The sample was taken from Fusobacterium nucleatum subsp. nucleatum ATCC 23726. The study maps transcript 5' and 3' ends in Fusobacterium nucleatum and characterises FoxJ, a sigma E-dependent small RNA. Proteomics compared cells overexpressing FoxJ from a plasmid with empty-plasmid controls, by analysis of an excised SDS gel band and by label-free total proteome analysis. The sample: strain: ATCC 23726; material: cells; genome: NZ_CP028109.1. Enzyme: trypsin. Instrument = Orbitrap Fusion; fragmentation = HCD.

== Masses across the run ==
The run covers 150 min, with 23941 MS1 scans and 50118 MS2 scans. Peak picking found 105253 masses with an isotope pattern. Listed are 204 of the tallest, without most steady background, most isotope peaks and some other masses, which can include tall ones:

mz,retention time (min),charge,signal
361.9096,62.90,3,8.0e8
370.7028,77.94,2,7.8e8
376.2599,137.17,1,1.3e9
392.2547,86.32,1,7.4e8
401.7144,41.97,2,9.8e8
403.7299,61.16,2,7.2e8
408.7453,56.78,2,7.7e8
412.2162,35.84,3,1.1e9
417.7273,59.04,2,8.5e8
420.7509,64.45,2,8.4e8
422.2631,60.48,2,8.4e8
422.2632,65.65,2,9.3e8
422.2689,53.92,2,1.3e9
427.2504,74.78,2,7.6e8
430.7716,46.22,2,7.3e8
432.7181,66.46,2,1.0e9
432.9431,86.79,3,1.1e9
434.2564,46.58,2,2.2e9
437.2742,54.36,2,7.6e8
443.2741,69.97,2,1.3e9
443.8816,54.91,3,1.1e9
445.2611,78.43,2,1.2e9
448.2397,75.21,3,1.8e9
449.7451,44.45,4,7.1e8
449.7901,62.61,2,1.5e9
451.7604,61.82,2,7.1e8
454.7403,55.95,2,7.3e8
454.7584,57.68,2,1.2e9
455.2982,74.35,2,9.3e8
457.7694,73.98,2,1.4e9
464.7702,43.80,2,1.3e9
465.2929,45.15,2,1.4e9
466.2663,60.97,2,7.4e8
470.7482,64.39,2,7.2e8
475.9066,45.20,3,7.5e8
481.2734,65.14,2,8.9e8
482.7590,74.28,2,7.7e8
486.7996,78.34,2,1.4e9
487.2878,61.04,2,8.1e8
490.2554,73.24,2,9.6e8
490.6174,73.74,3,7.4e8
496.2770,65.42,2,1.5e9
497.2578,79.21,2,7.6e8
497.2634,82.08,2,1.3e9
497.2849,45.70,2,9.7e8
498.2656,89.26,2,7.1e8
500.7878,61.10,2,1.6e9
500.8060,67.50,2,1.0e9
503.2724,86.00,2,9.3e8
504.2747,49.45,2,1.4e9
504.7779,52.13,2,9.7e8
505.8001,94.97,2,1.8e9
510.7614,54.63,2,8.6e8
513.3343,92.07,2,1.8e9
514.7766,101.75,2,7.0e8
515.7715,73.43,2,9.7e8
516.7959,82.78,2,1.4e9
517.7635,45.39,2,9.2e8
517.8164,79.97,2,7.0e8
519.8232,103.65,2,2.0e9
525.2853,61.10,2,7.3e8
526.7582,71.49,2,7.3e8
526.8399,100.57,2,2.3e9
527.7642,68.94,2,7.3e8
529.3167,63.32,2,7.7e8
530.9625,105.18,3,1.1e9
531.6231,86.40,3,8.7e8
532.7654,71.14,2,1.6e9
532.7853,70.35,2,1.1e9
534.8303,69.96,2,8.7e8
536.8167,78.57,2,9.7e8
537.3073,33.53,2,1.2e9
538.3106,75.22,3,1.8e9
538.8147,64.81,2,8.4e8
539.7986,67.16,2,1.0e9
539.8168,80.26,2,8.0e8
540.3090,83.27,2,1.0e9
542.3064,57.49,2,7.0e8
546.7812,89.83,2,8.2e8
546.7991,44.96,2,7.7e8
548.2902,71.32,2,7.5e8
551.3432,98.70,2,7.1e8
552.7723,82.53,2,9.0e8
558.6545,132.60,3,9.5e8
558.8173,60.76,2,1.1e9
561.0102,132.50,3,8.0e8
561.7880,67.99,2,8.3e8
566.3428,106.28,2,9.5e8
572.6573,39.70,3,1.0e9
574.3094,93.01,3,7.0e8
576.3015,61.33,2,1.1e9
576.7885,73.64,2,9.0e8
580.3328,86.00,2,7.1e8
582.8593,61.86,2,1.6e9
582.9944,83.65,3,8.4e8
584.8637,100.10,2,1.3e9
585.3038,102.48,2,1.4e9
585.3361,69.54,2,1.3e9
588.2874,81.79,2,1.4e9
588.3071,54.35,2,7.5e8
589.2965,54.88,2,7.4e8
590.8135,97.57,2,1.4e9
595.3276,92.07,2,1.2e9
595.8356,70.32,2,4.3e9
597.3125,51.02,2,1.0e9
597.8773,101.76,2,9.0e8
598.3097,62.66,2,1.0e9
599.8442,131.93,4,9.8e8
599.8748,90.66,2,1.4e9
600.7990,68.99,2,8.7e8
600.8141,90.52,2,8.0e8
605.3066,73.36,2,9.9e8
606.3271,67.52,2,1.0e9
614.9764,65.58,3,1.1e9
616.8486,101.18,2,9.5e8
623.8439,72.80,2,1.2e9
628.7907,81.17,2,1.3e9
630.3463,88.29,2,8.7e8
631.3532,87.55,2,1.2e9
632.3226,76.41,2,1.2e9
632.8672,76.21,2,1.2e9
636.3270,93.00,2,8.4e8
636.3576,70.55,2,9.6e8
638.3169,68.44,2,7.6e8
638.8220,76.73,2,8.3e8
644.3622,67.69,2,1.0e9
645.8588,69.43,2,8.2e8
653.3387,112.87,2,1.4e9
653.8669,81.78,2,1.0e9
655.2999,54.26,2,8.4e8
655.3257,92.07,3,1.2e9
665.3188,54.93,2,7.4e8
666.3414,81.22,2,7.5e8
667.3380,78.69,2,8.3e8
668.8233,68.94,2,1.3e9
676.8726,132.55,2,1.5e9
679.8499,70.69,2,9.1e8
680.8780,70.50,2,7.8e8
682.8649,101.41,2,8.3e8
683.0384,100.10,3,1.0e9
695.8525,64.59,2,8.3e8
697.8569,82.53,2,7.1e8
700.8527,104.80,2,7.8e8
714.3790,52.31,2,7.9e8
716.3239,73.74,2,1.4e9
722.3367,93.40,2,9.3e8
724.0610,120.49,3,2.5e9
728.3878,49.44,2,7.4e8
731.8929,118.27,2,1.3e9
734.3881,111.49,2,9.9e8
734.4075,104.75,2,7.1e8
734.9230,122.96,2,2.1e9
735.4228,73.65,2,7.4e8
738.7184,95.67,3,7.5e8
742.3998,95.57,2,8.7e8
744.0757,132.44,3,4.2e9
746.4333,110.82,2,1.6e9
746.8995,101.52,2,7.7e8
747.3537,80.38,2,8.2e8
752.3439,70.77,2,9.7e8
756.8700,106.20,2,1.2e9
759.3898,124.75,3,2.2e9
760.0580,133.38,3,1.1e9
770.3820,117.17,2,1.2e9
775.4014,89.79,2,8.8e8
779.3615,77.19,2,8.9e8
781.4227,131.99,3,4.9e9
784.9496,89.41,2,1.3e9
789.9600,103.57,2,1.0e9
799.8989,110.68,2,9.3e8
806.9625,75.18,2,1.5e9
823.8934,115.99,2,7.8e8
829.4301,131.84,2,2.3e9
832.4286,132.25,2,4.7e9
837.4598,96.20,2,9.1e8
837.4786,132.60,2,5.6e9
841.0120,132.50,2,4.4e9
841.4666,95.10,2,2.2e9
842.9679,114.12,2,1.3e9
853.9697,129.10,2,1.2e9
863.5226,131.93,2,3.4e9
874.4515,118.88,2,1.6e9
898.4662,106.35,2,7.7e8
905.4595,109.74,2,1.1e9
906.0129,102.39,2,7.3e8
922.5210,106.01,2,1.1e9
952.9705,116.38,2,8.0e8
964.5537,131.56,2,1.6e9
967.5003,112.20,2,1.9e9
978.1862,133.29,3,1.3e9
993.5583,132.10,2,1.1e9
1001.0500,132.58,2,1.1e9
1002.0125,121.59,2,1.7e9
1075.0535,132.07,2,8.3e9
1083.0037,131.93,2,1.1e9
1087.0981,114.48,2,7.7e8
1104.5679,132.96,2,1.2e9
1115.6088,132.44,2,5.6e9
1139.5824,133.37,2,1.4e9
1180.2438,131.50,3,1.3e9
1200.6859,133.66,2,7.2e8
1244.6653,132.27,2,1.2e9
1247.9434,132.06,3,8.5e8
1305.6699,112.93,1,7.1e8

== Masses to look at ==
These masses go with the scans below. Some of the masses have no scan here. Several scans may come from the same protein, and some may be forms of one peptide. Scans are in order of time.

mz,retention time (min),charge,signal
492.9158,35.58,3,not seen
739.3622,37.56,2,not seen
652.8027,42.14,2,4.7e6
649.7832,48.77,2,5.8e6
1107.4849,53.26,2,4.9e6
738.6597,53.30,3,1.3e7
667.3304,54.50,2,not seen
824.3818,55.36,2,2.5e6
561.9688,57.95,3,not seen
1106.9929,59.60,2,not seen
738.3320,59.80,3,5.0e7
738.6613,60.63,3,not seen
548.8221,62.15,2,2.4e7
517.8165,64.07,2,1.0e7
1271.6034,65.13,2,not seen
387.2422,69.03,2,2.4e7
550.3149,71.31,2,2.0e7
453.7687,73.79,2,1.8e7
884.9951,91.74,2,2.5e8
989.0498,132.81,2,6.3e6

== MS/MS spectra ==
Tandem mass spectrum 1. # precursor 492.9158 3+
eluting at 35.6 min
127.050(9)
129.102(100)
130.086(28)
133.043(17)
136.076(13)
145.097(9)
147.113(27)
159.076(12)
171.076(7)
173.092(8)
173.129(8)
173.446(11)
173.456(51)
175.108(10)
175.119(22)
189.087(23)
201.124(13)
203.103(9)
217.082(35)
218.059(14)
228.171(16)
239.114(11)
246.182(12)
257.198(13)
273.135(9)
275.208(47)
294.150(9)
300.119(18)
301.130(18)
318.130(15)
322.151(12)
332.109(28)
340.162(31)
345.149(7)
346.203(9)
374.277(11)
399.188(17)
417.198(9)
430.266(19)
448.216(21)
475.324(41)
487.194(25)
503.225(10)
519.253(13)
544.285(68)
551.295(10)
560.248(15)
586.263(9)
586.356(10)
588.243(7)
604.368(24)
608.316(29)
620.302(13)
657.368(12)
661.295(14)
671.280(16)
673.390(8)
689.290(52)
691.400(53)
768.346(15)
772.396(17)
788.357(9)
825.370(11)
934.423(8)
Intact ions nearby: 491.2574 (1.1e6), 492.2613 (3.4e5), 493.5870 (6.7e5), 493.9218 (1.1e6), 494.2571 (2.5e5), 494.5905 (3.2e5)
Peak identities:
y1 175.119
y4 448.216
y6 620.302
y5 519.253
a2 145.097
b2 173.092
y9 934.423
Top candidate: ATELKNAETASGER (high)
Source protein: C-type lysozyme inhibitor domain-containing protein (HMPREF0397_2051, D5RFR6)
Apparently also in the isolation window: TTHYGEVSETVKK, 3+, precursor 493.59. Ions: y1 147.113, b2 203.103, y2 275.208, b3 340.162, y3 374.277, y4 475.324, b4 503.225, b5 560.248, y5 604.368, b6 689.290, y6 691.400, b7 788.357

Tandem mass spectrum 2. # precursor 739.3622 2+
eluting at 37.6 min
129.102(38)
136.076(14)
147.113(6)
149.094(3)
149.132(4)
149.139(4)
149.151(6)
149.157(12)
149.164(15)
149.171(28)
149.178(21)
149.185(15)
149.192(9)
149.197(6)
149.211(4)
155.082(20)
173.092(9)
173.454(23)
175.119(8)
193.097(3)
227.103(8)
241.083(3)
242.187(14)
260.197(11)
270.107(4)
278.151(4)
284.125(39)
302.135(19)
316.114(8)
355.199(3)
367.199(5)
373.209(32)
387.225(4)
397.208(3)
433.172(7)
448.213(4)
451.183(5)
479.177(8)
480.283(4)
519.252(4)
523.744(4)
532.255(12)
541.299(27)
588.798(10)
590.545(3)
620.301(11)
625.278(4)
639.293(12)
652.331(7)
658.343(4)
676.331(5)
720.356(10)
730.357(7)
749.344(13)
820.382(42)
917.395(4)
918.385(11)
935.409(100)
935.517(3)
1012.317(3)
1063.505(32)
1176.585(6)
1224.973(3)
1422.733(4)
Relative to scan 1, the neutral mass is about 0.98 Da heavier. Shared peaks include that scan's b2, y1, y4, y5 and y6. Moved by the same mass: that scan's y9 to 935.409.
Peak identities:
y9 935.409
y8 820.382
b3-H2O 284.125
y10 1063.505
b2-H2O 155.082
b3 302.135
internal LK 242.187
y7 749.344
y10++ 532.255
y6 620.301
y9-NH3 918.385
y11++ 588.798
b2 173.092
internal N(+0.98)AE 316.114
y1 175.119
parent-H2O++ 730.357
y11 1176.585
y5 519.252
b6 658.343
y4 448.213
y10-NH3++ 523.744
y9-H2O 917.395
b4-H2O 397.208
Top candidate: ATELKN(+0.98)AETASGER (very high)
Source protein: C-type lysozyme inhibitor domain-containing protein (HMPREF0397_2051, D5RFR6)

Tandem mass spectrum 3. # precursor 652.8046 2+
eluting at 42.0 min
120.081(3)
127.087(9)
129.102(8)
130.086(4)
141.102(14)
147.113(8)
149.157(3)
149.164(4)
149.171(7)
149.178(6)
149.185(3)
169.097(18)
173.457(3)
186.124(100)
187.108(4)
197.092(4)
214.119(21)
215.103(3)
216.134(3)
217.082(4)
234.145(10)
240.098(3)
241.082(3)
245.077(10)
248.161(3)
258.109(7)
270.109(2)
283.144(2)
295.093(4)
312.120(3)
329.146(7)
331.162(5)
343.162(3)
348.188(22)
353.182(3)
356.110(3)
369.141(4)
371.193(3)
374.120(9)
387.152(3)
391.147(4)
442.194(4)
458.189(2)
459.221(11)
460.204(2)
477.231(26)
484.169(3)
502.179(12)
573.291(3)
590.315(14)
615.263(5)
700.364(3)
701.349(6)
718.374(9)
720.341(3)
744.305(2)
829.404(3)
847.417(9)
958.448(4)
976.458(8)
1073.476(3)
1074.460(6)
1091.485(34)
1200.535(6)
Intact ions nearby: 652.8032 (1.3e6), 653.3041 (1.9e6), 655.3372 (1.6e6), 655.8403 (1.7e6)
Peak identities:
a2 186.124
y9 1091.485
y4 477.231
y3 348.188
b2 214.119
y5 590.315
internal DEEQ 502.179
y4-H2O 459.221
y2 234.145
internal DE 245.077
y7 847.417
y6 718.374
internal DEE 374.120
y8 976.458
y1-H2O 129.102
y1 147.113
internal EQ 258.109
b3 329.146
y6-NH3 701.349
y9-NH3 1074.460
y3-NH3 331.162
internal VD-CO 187.108
b2-NH3 197.092
y8-H2O 958.448
internal DE-CO 217.082
y1-NH3 130.086
internal EEQ-H2O 369.141
y9-H2O 1073.476
y7-H2O 829.404
b3-NH3 312.120
y2-H2O 216.134
internal VD 215.103
y6-H2O 700.364
internal EQ-H2O 240.098
internal EQI-H2O 353.182
internal EEQ 387.152
y5-NH3 573.291
internal DEE-H2O 356.110
internal EQI 371.193
y4-NH3 460.204
b4 458.189
Top candidate: NVDEEQIENSK (very high)
Source protein: Serine-type D-Ala-D-Ala carboxypeptidase (dac, D5RE18)

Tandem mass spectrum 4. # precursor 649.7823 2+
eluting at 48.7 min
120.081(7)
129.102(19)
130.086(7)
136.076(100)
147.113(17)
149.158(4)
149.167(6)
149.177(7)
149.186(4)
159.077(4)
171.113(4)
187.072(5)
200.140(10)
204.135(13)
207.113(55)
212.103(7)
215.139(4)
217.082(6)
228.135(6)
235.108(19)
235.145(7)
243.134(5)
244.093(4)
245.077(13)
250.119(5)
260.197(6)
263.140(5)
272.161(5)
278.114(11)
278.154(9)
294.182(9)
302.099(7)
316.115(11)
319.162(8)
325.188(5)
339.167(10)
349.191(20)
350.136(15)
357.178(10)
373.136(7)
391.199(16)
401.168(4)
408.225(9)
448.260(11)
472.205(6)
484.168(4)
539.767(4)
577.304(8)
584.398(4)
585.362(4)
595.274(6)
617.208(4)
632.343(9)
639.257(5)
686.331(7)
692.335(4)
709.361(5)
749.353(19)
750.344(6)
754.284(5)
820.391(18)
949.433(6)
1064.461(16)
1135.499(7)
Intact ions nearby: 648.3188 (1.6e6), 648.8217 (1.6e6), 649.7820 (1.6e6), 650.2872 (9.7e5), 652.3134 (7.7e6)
Peak identities:
imm. Y 136.076
a2 207.113
y3 349.191
b2 235.108
y7 749.353
y1-H2O 129.102
y8 820.391
y1 147.113
y10 1064.461
b3 350.136
internal DE 245.077
internal ADE 316.115
y4 448.260
y2 278.154
y5 577.304
y1-NH3 130.086
y11 1135.499
internal DEAG 373.136
internal GN(+0.98)E 302.099
internal DE-CO 217.082
y9 949.433
internal AD 187.072
internal AD-CO 159.077
internal VA 171.113
internal AGN(+0.98) 244.093
y6 692.335
internal GN(+0.98)EV 401.168
Top candidate: YADEAGN(+0.98)EVAMK (very high)
Source protein: C-type lysozyme inhibitor domain-containing protein (HMPREF0397_2051, D5RFR6)

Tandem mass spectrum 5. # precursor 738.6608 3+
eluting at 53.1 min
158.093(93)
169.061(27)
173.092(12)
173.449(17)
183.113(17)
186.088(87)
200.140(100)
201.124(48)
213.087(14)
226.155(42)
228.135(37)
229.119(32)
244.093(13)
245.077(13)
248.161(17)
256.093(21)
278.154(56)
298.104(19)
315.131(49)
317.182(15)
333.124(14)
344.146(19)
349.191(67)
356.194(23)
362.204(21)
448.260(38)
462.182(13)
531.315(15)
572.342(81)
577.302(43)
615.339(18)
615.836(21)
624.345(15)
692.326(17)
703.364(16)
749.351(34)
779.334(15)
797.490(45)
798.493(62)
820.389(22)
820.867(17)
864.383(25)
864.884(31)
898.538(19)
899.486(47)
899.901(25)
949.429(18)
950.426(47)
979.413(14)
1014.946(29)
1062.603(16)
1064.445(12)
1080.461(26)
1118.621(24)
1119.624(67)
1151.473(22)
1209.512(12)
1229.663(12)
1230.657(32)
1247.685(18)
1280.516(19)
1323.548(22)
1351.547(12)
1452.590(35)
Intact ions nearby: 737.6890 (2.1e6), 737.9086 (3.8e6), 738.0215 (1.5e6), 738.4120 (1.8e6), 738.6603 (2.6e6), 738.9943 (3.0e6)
Against scan 4, the neutral mass is about 915.41 Da heavier. The peaks in common include scan 4's y2, y3, y4, y5, y6, y7, y8 and y9.
Peak identities:
a2 158.093
b2 186.088
y3 349.191
y2 278.154
b3 315.131
y18++ 950.426
y5 577.302
y4 448.260
y7 749.351
y16++ isotope 864.884
y19++ 1014.946
b2-NH3 169.061
y16++ 864.383
y17++ 899.901
y8 820.389
internal N(+0.98)EV 344.146
b3-NH3 298.104
y9 949.429
y6 692.326
y15++ 820.867
internal AGN(+0.98) 244.093
Top candidate: NAETASGERYADEAGN(+0.98)EVAMK (very high)
Source protein: C-type lysozyme inhibitor domain-containing protein (HMPREF0397_2051, D5RFR6)

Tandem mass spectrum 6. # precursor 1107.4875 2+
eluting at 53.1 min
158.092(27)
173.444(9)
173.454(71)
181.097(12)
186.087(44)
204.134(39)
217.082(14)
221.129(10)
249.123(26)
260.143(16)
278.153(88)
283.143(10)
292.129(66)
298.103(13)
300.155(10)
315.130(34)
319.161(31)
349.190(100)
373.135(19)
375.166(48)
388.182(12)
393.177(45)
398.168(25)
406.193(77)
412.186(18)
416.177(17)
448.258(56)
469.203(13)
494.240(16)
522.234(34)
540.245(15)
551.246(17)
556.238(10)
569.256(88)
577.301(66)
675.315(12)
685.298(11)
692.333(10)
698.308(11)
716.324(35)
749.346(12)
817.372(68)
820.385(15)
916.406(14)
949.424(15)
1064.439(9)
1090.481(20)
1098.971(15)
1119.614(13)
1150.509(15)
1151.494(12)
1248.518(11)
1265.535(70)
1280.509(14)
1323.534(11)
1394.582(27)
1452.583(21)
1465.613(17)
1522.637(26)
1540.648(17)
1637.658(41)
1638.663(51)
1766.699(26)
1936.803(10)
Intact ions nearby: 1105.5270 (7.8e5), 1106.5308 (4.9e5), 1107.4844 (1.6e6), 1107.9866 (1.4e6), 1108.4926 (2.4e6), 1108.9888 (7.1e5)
Same neutral mass as scan 5, in a different charge state and at about the same time. The peaks in common include scan 5's y2, y3, y4, y5, y6, y7, y8 and y9.
Peak identities:
y3 349.190
y2 278.153
b12 1265.535
y5 577.301
y4 448.258
b16 isotope 1638.663
b2 186.087
b16 1637.658
b3 315.130
a2 158.092
b13 1394.582
b15 1522.637
b17 1766.699
b4-H2O 398.168
internal DEAG 373.135
b14 1465.613
b4 416.177
y2-H2O 260.143
b10++ 540.245
b11 1150.509
parent-NH3++ 1098.971
y8 820.385
y9 949.424
b9 916.406
b3-NH3 298.103
b5-H2O 469.203
a4 388.182
y7 749.346
b12-NH3 1248.518
internal EVA 300.155
y6 692.333
b19 1936.803
b6-H2O 556.238
Top candidate: NAETASGERYADEAGN(+0.98)EVAMK (very high)
Source protein: C-type lysozyme inhibitor domain-containing protein (HMPREF0397_2051, D5RFR6)

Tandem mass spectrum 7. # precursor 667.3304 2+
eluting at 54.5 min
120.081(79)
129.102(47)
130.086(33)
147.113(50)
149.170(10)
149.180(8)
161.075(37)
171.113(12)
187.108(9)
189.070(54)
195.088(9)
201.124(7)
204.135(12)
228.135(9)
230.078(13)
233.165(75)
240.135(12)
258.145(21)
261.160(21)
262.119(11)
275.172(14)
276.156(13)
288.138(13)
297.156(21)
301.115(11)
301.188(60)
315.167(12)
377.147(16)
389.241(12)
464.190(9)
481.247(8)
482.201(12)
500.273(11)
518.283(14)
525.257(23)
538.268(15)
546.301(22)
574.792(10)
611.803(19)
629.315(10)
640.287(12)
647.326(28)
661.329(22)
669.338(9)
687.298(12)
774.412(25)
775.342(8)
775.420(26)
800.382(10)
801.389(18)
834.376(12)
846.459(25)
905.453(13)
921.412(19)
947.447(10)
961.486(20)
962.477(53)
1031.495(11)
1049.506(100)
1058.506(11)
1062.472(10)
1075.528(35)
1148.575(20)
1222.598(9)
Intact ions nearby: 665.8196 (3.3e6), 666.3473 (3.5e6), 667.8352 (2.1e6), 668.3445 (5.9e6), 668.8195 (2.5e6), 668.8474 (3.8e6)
Peak identities:
y1 147.113
y1-H2O 129.102
y1-NH3 130.086
y5 647.326
y2-H2O 258.145
y4 518.283
y2 276.156
y5-H2O++ 315.167
y4-H2O 500.273
b9 1058.506
y5-H2O 629.315
b2 187.108
Top candidate: VSENKEENKEK (low)
Source protein: Serine-type D-Ala-D-Ala carboxypeptidase (dac, D5RE18), if the peptide is right

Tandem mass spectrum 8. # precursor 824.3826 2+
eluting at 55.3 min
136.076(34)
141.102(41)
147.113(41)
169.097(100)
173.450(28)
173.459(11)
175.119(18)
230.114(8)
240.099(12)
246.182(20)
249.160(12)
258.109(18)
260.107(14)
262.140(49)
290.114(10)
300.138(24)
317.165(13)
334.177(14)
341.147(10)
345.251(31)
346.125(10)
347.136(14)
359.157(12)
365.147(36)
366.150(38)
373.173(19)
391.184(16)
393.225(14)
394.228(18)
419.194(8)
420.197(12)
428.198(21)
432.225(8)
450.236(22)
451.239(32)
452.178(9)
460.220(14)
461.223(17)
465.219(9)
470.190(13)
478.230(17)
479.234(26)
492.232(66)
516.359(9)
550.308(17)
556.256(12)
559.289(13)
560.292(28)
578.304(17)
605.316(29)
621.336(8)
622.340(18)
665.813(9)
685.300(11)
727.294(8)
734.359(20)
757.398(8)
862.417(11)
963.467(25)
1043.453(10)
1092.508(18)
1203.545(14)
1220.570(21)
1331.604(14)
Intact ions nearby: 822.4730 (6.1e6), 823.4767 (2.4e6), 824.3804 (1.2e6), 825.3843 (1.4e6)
Peak identities:
b2 169.097
y4 492.232
y2 262.140
y1 147.113
a2 141.102
y5 605.316
y8 963.467
b3 300.138
b4 428.198
y10 1220.570
y6 734.359
y3-H2O 373.173
internal QE 258.109
y9 1092.508
y3 391.184
y10-NH3 1203.545
internal MQ 260.107
y11-NH3 1331.604
internal QE-H2O 240.099
b5 556.256
internal QET 359.157
b6 685.300
y7 862.417
internal QET-H2O 341.147
b9 1043.453
internal TED 346.125
y11-H2O++ 665.813
internal TQ 230.114
Top candidate: PAMQQETQEITEDK (very high)
Source protein: Serine-type D-Ala-D-Ala carboxypeptidase (dac, D5RE18)

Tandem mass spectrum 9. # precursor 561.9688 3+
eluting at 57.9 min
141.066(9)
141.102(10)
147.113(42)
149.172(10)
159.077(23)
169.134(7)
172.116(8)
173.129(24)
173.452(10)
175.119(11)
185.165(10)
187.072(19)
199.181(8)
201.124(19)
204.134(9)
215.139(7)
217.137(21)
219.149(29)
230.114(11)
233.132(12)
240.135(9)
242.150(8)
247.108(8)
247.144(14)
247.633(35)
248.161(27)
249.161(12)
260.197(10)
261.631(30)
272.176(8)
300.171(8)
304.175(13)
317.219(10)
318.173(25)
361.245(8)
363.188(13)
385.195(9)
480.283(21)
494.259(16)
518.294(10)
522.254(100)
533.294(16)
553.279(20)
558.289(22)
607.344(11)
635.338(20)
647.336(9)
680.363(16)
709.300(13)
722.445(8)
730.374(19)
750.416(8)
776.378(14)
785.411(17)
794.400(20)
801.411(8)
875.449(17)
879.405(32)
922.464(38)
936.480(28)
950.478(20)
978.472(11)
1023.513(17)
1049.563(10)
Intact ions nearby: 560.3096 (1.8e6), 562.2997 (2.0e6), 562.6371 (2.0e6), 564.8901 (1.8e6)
Peak identities:
b4 522.254
y1 147.113
b4++ 261.631
y9 936.480
b5++ 318.173
y4 480.283
b10++ 553.279
b5 635.338
a4 494.259
a5 607.344
y10 1049.563
y3 317.219
y2 260.197
b3 385.195
y7 750.416
Top candidate: NRNHLIGENGVYGIK (very high)
Source protein: Serine-type D-Ala-D-Ala carboxypeptidase (dac, D5RE18)

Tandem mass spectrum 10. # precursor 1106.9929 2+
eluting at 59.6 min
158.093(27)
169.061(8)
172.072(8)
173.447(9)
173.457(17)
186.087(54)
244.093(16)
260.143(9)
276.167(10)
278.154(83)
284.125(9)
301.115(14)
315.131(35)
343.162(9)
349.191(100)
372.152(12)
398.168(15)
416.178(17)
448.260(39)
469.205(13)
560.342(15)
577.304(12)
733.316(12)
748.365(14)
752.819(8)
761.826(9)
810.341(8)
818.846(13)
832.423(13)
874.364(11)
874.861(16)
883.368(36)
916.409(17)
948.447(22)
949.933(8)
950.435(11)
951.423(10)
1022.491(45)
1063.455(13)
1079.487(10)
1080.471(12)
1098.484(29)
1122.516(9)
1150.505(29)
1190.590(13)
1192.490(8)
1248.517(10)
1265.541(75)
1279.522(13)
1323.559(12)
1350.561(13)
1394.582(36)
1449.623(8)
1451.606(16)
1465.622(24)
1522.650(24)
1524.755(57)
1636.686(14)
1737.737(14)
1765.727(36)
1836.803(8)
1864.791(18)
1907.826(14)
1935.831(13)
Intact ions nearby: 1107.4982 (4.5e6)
Against scan 6, this peptide measures about 0.99 Da lighter. The peaks in common include scan 6's b12, b13, b14, b15, y2, y3, y4 and y5. Moved by the same mass: scan 6's b16 to 1636.686, b17 to 1765.727, b19 to 1935.831, y7 to 748.365, y9 to 948.447.
Peak identities:
y3 349.191
y2 278.154
b12 1265.541
b2 186.087
y4 448.260
b17 1765.727
b13 1394.582
b17++ 883.368
b3 315.131
b11 1150.505
parent-NH3++ 1098.484
a2 158.093
b15 1522.650
b14 1465.622
y9 948.447
b18 1864.791
b4 416.178
b9 916.409
internal NE 244.093
b17-NH3++ 874.861
b4-H2O 398.168
y7 748.365
a17 1737.737
b16 1636.686
internal GNE 301.115
b19 1935.831
b16++ 818.846
b5-H2O 469.205
b14++ 733.316
internal EAGN 372.152
y5 577.304
y18++ isotope 950.435
b17-H2O++ 874.364
b12-NH3 1248.517
y2-H2O 260.143
a11 1122.516
b15++ 761.826
internal NEV 343.162
a18 1836.803
b2-NH3 169.061
internal GN 172.072
b15-H2O++ 752.819
b16-NH3++ 810.341
y18++ 949.933
Top candidate: NAETASGERYADEAGNEVAMK (very high)
Source protein: C-type lysozyme inhibitor domain-containing protein (HMPREF0397_2051, D5RFR6)

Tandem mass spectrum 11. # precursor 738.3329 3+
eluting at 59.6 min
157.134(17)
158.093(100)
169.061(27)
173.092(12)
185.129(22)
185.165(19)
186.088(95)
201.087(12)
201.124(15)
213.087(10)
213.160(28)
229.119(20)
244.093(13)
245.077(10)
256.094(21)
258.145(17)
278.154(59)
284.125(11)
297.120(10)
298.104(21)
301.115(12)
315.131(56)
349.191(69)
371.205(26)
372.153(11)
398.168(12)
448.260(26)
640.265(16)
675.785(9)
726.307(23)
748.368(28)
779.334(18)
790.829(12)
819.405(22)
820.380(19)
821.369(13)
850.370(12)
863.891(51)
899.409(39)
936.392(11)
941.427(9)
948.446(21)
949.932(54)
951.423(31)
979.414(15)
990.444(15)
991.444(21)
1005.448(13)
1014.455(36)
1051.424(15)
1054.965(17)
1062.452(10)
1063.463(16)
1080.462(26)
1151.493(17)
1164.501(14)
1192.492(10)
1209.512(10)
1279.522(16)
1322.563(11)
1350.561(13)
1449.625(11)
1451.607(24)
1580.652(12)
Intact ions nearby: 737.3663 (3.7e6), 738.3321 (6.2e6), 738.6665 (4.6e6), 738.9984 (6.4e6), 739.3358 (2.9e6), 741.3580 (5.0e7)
Same neutral mass as scan 10, at another charge and at about the same time. Recurring here: that scan's b2, b3, y2, y3, y4, y7, y9 and y18++.
Peak identities:
a2 158.093
b2 186.088
y3 349.191
y2 278.154
b3 315.131
y18++ 949.932
y16++ 863.891
y17++ 899.409
y19++ 1014.455
y7 748.368
b2-NH3 169.061
y4 448.260
y8 819.405
b3-NH3 298.104
y9 948.446
internal EV 229.119
y15++ 820.380
internal EV-CO 201.124
y19-H2O++ 1005.448
internal NE 244.093
internal TA 173.092
b4-H2O 398.168
internal AE 201.087
internal GNE 301.115
internal EAGN 372.153
b3-H2O 297.120
b10-NH3 1062.452
internal DE 245.077
y18-NH3++ 941.427
Top candidate: NAETASGERYADEAGNEVAMK (very high)
Source protein: C-type lysozyme inhibitor domain-containing protein (HMPREF0397_2051, D5RFR6)

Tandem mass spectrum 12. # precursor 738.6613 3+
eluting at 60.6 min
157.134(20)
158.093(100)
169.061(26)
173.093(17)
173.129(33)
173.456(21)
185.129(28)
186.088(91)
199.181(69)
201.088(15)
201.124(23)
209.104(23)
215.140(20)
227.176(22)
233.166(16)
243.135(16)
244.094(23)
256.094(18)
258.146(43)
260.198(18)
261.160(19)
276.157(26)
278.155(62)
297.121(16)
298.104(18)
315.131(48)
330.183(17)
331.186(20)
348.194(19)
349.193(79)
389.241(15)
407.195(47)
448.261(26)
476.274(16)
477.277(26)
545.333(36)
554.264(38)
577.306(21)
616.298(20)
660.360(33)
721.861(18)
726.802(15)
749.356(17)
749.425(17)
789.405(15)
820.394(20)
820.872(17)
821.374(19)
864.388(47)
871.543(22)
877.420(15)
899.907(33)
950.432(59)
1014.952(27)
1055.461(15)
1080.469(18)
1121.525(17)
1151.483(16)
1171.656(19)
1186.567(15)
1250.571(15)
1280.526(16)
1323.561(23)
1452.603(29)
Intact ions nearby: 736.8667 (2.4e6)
Same precursor as scan 5, but 7 min later. Shared peaks include scan 5's y5, y7, y8, y15++, y16++, y17++, y18++ and y19++.
Peak identities:
a2 158.093
b2 186.088
y3 349.193
y2 278.155
y18++ 950.432
b3 315.131
y16++ 864.388
y17++ 899.907
y19++ 1014.952
y4 448.261
b2-NH3 169.061
internal AGN(+0.98) 244.094
y5 577.306
y8 820.394
y15++ isotope 821.374
b3-NH3 298.104
y7 749.356
internal TA 173.093
y15++ 820.872
b3-H2O 297.121
internal AE 201.088
Top candidate: NAETASGERYADEAGN(+0.98)EVAMK (very high)
Source protein: C-type lysozyme inhibitor domain-containing protein (HMPREF0397_2051, D5RFR6)

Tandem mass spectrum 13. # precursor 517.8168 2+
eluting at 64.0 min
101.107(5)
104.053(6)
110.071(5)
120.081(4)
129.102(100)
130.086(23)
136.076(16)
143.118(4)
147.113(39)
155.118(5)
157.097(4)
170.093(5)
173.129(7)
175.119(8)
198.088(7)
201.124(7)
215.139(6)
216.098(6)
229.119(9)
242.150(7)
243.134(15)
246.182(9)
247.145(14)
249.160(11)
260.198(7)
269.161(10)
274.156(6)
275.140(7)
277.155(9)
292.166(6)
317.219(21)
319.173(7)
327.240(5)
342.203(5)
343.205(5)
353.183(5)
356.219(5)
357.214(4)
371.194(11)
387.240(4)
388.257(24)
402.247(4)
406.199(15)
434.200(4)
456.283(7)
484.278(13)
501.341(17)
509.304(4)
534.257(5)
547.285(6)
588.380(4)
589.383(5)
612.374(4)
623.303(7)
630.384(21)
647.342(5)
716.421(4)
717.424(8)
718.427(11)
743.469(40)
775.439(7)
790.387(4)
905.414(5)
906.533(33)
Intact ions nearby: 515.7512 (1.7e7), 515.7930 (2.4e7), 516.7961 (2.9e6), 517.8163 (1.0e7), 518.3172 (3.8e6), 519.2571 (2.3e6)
Peak identities:
y1-H2O 129.102
y7 743.469
y1 147.113
y8 906.533
y4 388.257
y1-NH3 130.086
y3 317.219
y6 630.384
y5 501.341
imm. Y 136.076
internal IE 243.134
internal YIE 406.199
internal EIAG 371.194
internal YI-CO 249.160
internal YI 277.155
internal IAG 242.150
b2-NH3 275.140
b7 775.439
y2 260.198
internal IE-CO 215.139
b2-H2O 274.156
b2 292.166
a1 101.107
internal IEI 356.219
y6-H2O 612.374
b3-H2O 387.240
parent-NH3++ 509.304
Top candidate: KYIEIAGIK (very high)
Source protein: Serine-type D-Ala-D-Ala carboxypeptidase (dac, D5RE18)
Apparently also in the isolation window: MDGWIDSGR, 2+, precursor 518.73. Ions: y1 175.119, y3 319.173, y4 434.200, y5 547.285, y7 790.387, y8 905.414

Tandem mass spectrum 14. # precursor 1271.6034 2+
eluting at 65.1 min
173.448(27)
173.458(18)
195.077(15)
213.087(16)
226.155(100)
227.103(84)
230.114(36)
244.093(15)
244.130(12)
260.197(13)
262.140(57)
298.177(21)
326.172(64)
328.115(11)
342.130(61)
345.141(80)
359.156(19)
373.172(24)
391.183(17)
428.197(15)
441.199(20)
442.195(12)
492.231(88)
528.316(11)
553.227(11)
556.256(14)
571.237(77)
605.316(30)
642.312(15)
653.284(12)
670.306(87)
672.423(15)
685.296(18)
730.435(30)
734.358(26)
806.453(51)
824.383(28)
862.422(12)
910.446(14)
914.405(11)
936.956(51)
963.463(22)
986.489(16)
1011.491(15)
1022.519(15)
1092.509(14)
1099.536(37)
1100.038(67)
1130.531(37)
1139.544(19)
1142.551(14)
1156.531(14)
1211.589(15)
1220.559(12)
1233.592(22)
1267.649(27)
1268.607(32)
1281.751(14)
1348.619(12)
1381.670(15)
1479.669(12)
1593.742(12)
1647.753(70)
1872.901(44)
Relative to scan 8, the neutral mass is about 894.44 Da heavier. Shared peaks include scan 8's y3, y4, y5, y6, y7, y8, y9 and y10.
Peak identities:
internal PK 226.155
y4 492.231
b6 670.306
internal PE 227.103
b3 345.141
b5 571.237
y14 1647.753
y19++ isotope 1100.038
internal PEV 326.172
internal DPE 342.130
y2 262.140
y16++ 936.956
y16 1872.901
y19++ 1099.536
b2 230.114
y5 605.316
y14++ 824.383
y6 734.358
y3-H2O 373.172
y8 963.463
internal DPEV 441.199
internal QET 359.156
internal PAMQQE 685.296
y3 391.183
b2-NH3 213.087
y17++ 986.489
internal PAMQ 428.197
internal QD 244.093
a6 642.312
internal PAMQQ 556.256
y9 1092.509
y10 1220.559
y7 862.422
y12 1479.669
b6-NH3 653.284
b4 442.195
y2-H2O 244.130
y11 1348.619
b3-NH3 328.115
b5-H2O 553.227
Top candidate: TQDPEVPKPAMQQETQEITEDK (very high)
Source protein: Serine-type D-Ala-D-Ala carboxypeptidase (dac, D5RE18)

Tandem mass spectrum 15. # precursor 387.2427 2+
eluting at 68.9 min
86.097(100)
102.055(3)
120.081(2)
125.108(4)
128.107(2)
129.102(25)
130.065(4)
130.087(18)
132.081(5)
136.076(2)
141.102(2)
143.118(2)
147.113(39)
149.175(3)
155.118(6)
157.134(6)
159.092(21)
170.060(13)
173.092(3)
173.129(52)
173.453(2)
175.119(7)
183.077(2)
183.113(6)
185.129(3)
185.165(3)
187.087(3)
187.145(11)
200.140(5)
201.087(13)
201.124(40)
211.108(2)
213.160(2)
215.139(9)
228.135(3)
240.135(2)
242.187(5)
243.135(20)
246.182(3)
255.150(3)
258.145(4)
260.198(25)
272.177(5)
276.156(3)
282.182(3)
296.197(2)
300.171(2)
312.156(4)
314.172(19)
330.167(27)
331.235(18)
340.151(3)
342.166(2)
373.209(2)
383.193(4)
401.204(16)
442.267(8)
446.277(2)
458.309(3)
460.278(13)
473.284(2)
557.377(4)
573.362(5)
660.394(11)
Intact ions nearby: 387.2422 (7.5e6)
Peak identities:
imm. L/I 86.097
a2 173.129
b2 201.124
y1 147.113
internal SIE 330.167
y1-H2O 129.102
y2 260.198
internal IE 243.135
internal IEA 314.172
y1-NH3 130.087
y3 331.235
internal SIEA 401.204
y4 460.278
internal EA 201.087
y6 660.394
internal IE-CO 215.139
y4-H2O 442.267
b2-H2O 183.113
internal AL-CO 157.134
y5 573.362
y2-H2O 242.187
internal SIE-H2O 312.156
imm. E 102.055
internal EA-CO 173.092
internal AL 185.129
b3-H2O 296.197
internal EA-H2O 183.077
Top candidate: LSIEALK (very high)
Source protein: Serine-type D-Ala-D-Ala carboxypeptidase (dac, D5RE18)

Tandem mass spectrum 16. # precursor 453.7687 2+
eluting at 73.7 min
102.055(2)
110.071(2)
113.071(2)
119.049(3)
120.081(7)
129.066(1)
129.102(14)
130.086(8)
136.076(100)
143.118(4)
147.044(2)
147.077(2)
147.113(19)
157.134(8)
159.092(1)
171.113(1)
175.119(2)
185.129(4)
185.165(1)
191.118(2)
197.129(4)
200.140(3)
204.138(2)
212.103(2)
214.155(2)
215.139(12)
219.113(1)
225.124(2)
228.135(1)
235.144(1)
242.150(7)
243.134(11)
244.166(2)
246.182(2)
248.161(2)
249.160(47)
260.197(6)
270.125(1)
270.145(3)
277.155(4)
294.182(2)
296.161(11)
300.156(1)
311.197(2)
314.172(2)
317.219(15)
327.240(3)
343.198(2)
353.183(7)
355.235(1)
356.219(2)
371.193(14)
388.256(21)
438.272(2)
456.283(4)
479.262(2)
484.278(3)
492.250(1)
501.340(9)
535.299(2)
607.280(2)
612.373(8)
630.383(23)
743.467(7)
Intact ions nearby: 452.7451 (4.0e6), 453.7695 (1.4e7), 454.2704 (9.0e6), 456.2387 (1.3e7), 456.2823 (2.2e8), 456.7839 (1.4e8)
Against scan 13, the neutral mass is about 128.10 Da lighter. Shared peaks include that scan's y1, y2, y3, y4, y5, y6 and y7.
Peak identities:
imm. Y 136.076
a2 249.160
y6 630.383
y4 388.256
y1 147.113
y3 317.219
y1-H2O 129.102
internal EIAG 371.193
internal IE-CO 215.139
internal IE 243.134
internal EIA-H2O 296.161
y5 501.340
y1-NH3 130.086
internal IA-CO 157.134
y6-H2O 612.373
internal IAG 242.150
y7 743.467
y2 260.197
internal GI-CO 143.118
b2 277.155
internal IA 185.129
internal EIA 314.172
imm. E 102.055
internal IE-H2O 225.124
internal IEI 356.219
internal GI 171.113
internal AG 129.066
internal IAGI 355.235
Top candidate: YIEIAGIK (very high)
Source protein: Serine-type D-Ala-D-Ala carboxypeptidase (dac, D5RE18)

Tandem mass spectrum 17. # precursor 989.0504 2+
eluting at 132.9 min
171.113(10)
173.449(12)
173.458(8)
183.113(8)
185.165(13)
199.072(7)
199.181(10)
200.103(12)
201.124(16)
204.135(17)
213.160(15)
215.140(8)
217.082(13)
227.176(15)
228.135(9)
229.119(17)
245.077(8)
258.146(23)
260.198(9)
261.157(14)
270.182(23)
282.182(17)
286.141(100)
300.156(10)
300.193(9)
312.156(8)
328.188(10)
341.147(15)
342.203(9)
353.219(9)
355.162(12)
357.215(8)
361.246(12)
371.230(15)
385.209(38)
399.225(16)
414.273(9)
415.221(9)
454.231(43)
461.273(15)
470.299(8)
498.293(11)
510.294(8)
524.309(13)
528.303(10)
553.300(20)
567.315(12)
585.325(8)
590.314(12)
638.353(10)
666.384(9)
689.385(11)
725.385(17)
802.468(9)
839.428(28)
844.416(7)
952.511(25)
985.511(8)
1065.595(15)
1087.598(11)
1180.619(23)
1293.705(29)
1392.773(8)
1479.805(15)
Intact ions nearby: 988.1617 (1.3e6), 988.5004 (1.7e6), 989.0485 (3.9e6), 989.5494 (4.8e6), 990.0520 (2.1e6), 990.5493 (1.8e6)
Peak identities:
b3 286.141
b4 385.209
y11 1293.705
y7 839.428
y8 952.511
a3 258.146
y10 1180.619
y6 725.385
internal LD 229.119
internal VLS-H2O 282.182
internal LS 201.124
internal IL 227.176
y13 1479.805
y9 1065.595
internal IV 213.160
y4 524.309
internal IV-CO 185.165
b6-H2O 567.315
y3 361.246
b5 498.293
internal GI 171.113
internal VLD 328.188
y5 638.353
internal IL-CO 199.181
internal VLS 300.193
b7-H2O 666.384
internal LN 228.135
y2 260.198
internal LDI 342.203
internal SVLD 415.221
internal LS-H2O 183.113
internal TI 215.140
a5 470.299
y12 1392.773
a4 357.215
b6 585.325
Top candidate: DGIVLSVLDILNSNYTIK (very high)
Source protein: Serine-type D-Ala-D-Ala carboxypeptidase (dac, D5RE18)
Apparently also in the isolation window: VGLTSSANNVNLDEMDTLVDALVESLNK, 3+, precursor 987.83. Ions: y2 261.157, b3 270.182, b4 371.230, y4 461.273, y5 590.314, y6 689.385, y7 802.468, b9 844.416, y10 1087.598

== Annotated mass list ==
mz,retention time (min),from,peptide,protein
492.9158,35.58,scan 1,ATELKNAETASGER,C-type lysozyme inhibitor domain-containing protein (D5RFR6)
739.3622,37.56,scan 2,ATELKN(+0.98)AETASGER,C-type lysozyme inhibitor domain-containing protein (D5RFR6)
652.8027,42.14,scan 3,NVDEEQIENSK,dac
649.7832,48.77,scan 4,YADEAGN(+0.98)EVAMK,C-type lysozyme inhibitor domain-containing protein (D5RFR6)
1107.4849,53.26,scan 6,NAETASGERYADEAGN(+0.98)EVAMK,C-type lysozyme inhibitor domain-containing protein (D5RFR6)
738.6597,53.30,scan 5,NAETASGERYADEAGN(+0.98)EVAMK,C-type lysozyme inhibitor domain-containing protein (D5RFR6)
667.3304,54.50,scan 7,VSENKEENKEK (uncertain),"dac, if the peptide is right"
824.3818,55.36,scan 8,PAMQQETQEITEDK,dac
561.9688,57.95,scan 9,NRNHLIGENGVYGIK,dac
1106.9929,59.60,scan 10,NAETASGERYADEAGNEVAMK,C-type lysozyme inhibitor domain-containing protein (D5RFR6)
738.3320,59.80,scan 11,NAETASGERYADEAGNEVAMK,C-type lysozyme inhibitor domain-containing protein (D5RFR6)
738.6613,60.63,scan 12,NAETASGERYADEAGN(+0.98)EVAMK,C-type lysozyme inhibitor domain-containing protein (D5RFR6)
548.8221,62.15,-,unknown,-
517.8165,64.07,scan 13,KYIEIAGIK,dac
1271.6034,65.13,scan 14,TQDPEVPKPAMQQETQEITEDK,dac
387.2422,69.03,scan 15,LSIEALK,dac
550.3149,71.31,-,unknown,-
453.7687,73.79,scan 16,YIEIAGIK,dac
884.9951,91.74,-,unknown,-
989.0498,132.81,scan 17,DGIVLSVLDILNSNYTIK,dac

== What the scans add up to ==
- Scans 1, 2, 4, 5, 6, 10, 11 and 12: 3 peptides of C-type lysozyme inhibitor domain-containing protein (HMPREF0397_2051, D5RFR6). These scans cover residues 85-110 of its 131 residues.
- Scans 3, 8, 9, 13, 14, 15, 16 and 17: 8 peptides of Serine-type D-Ala-D-Ala carboxypeptidase (dac, D5RE18). These scans cover residues 46-78, 319-325, 328-336, 349-363 and 399-416 of its 423 residues. Scan 7 may belong here too.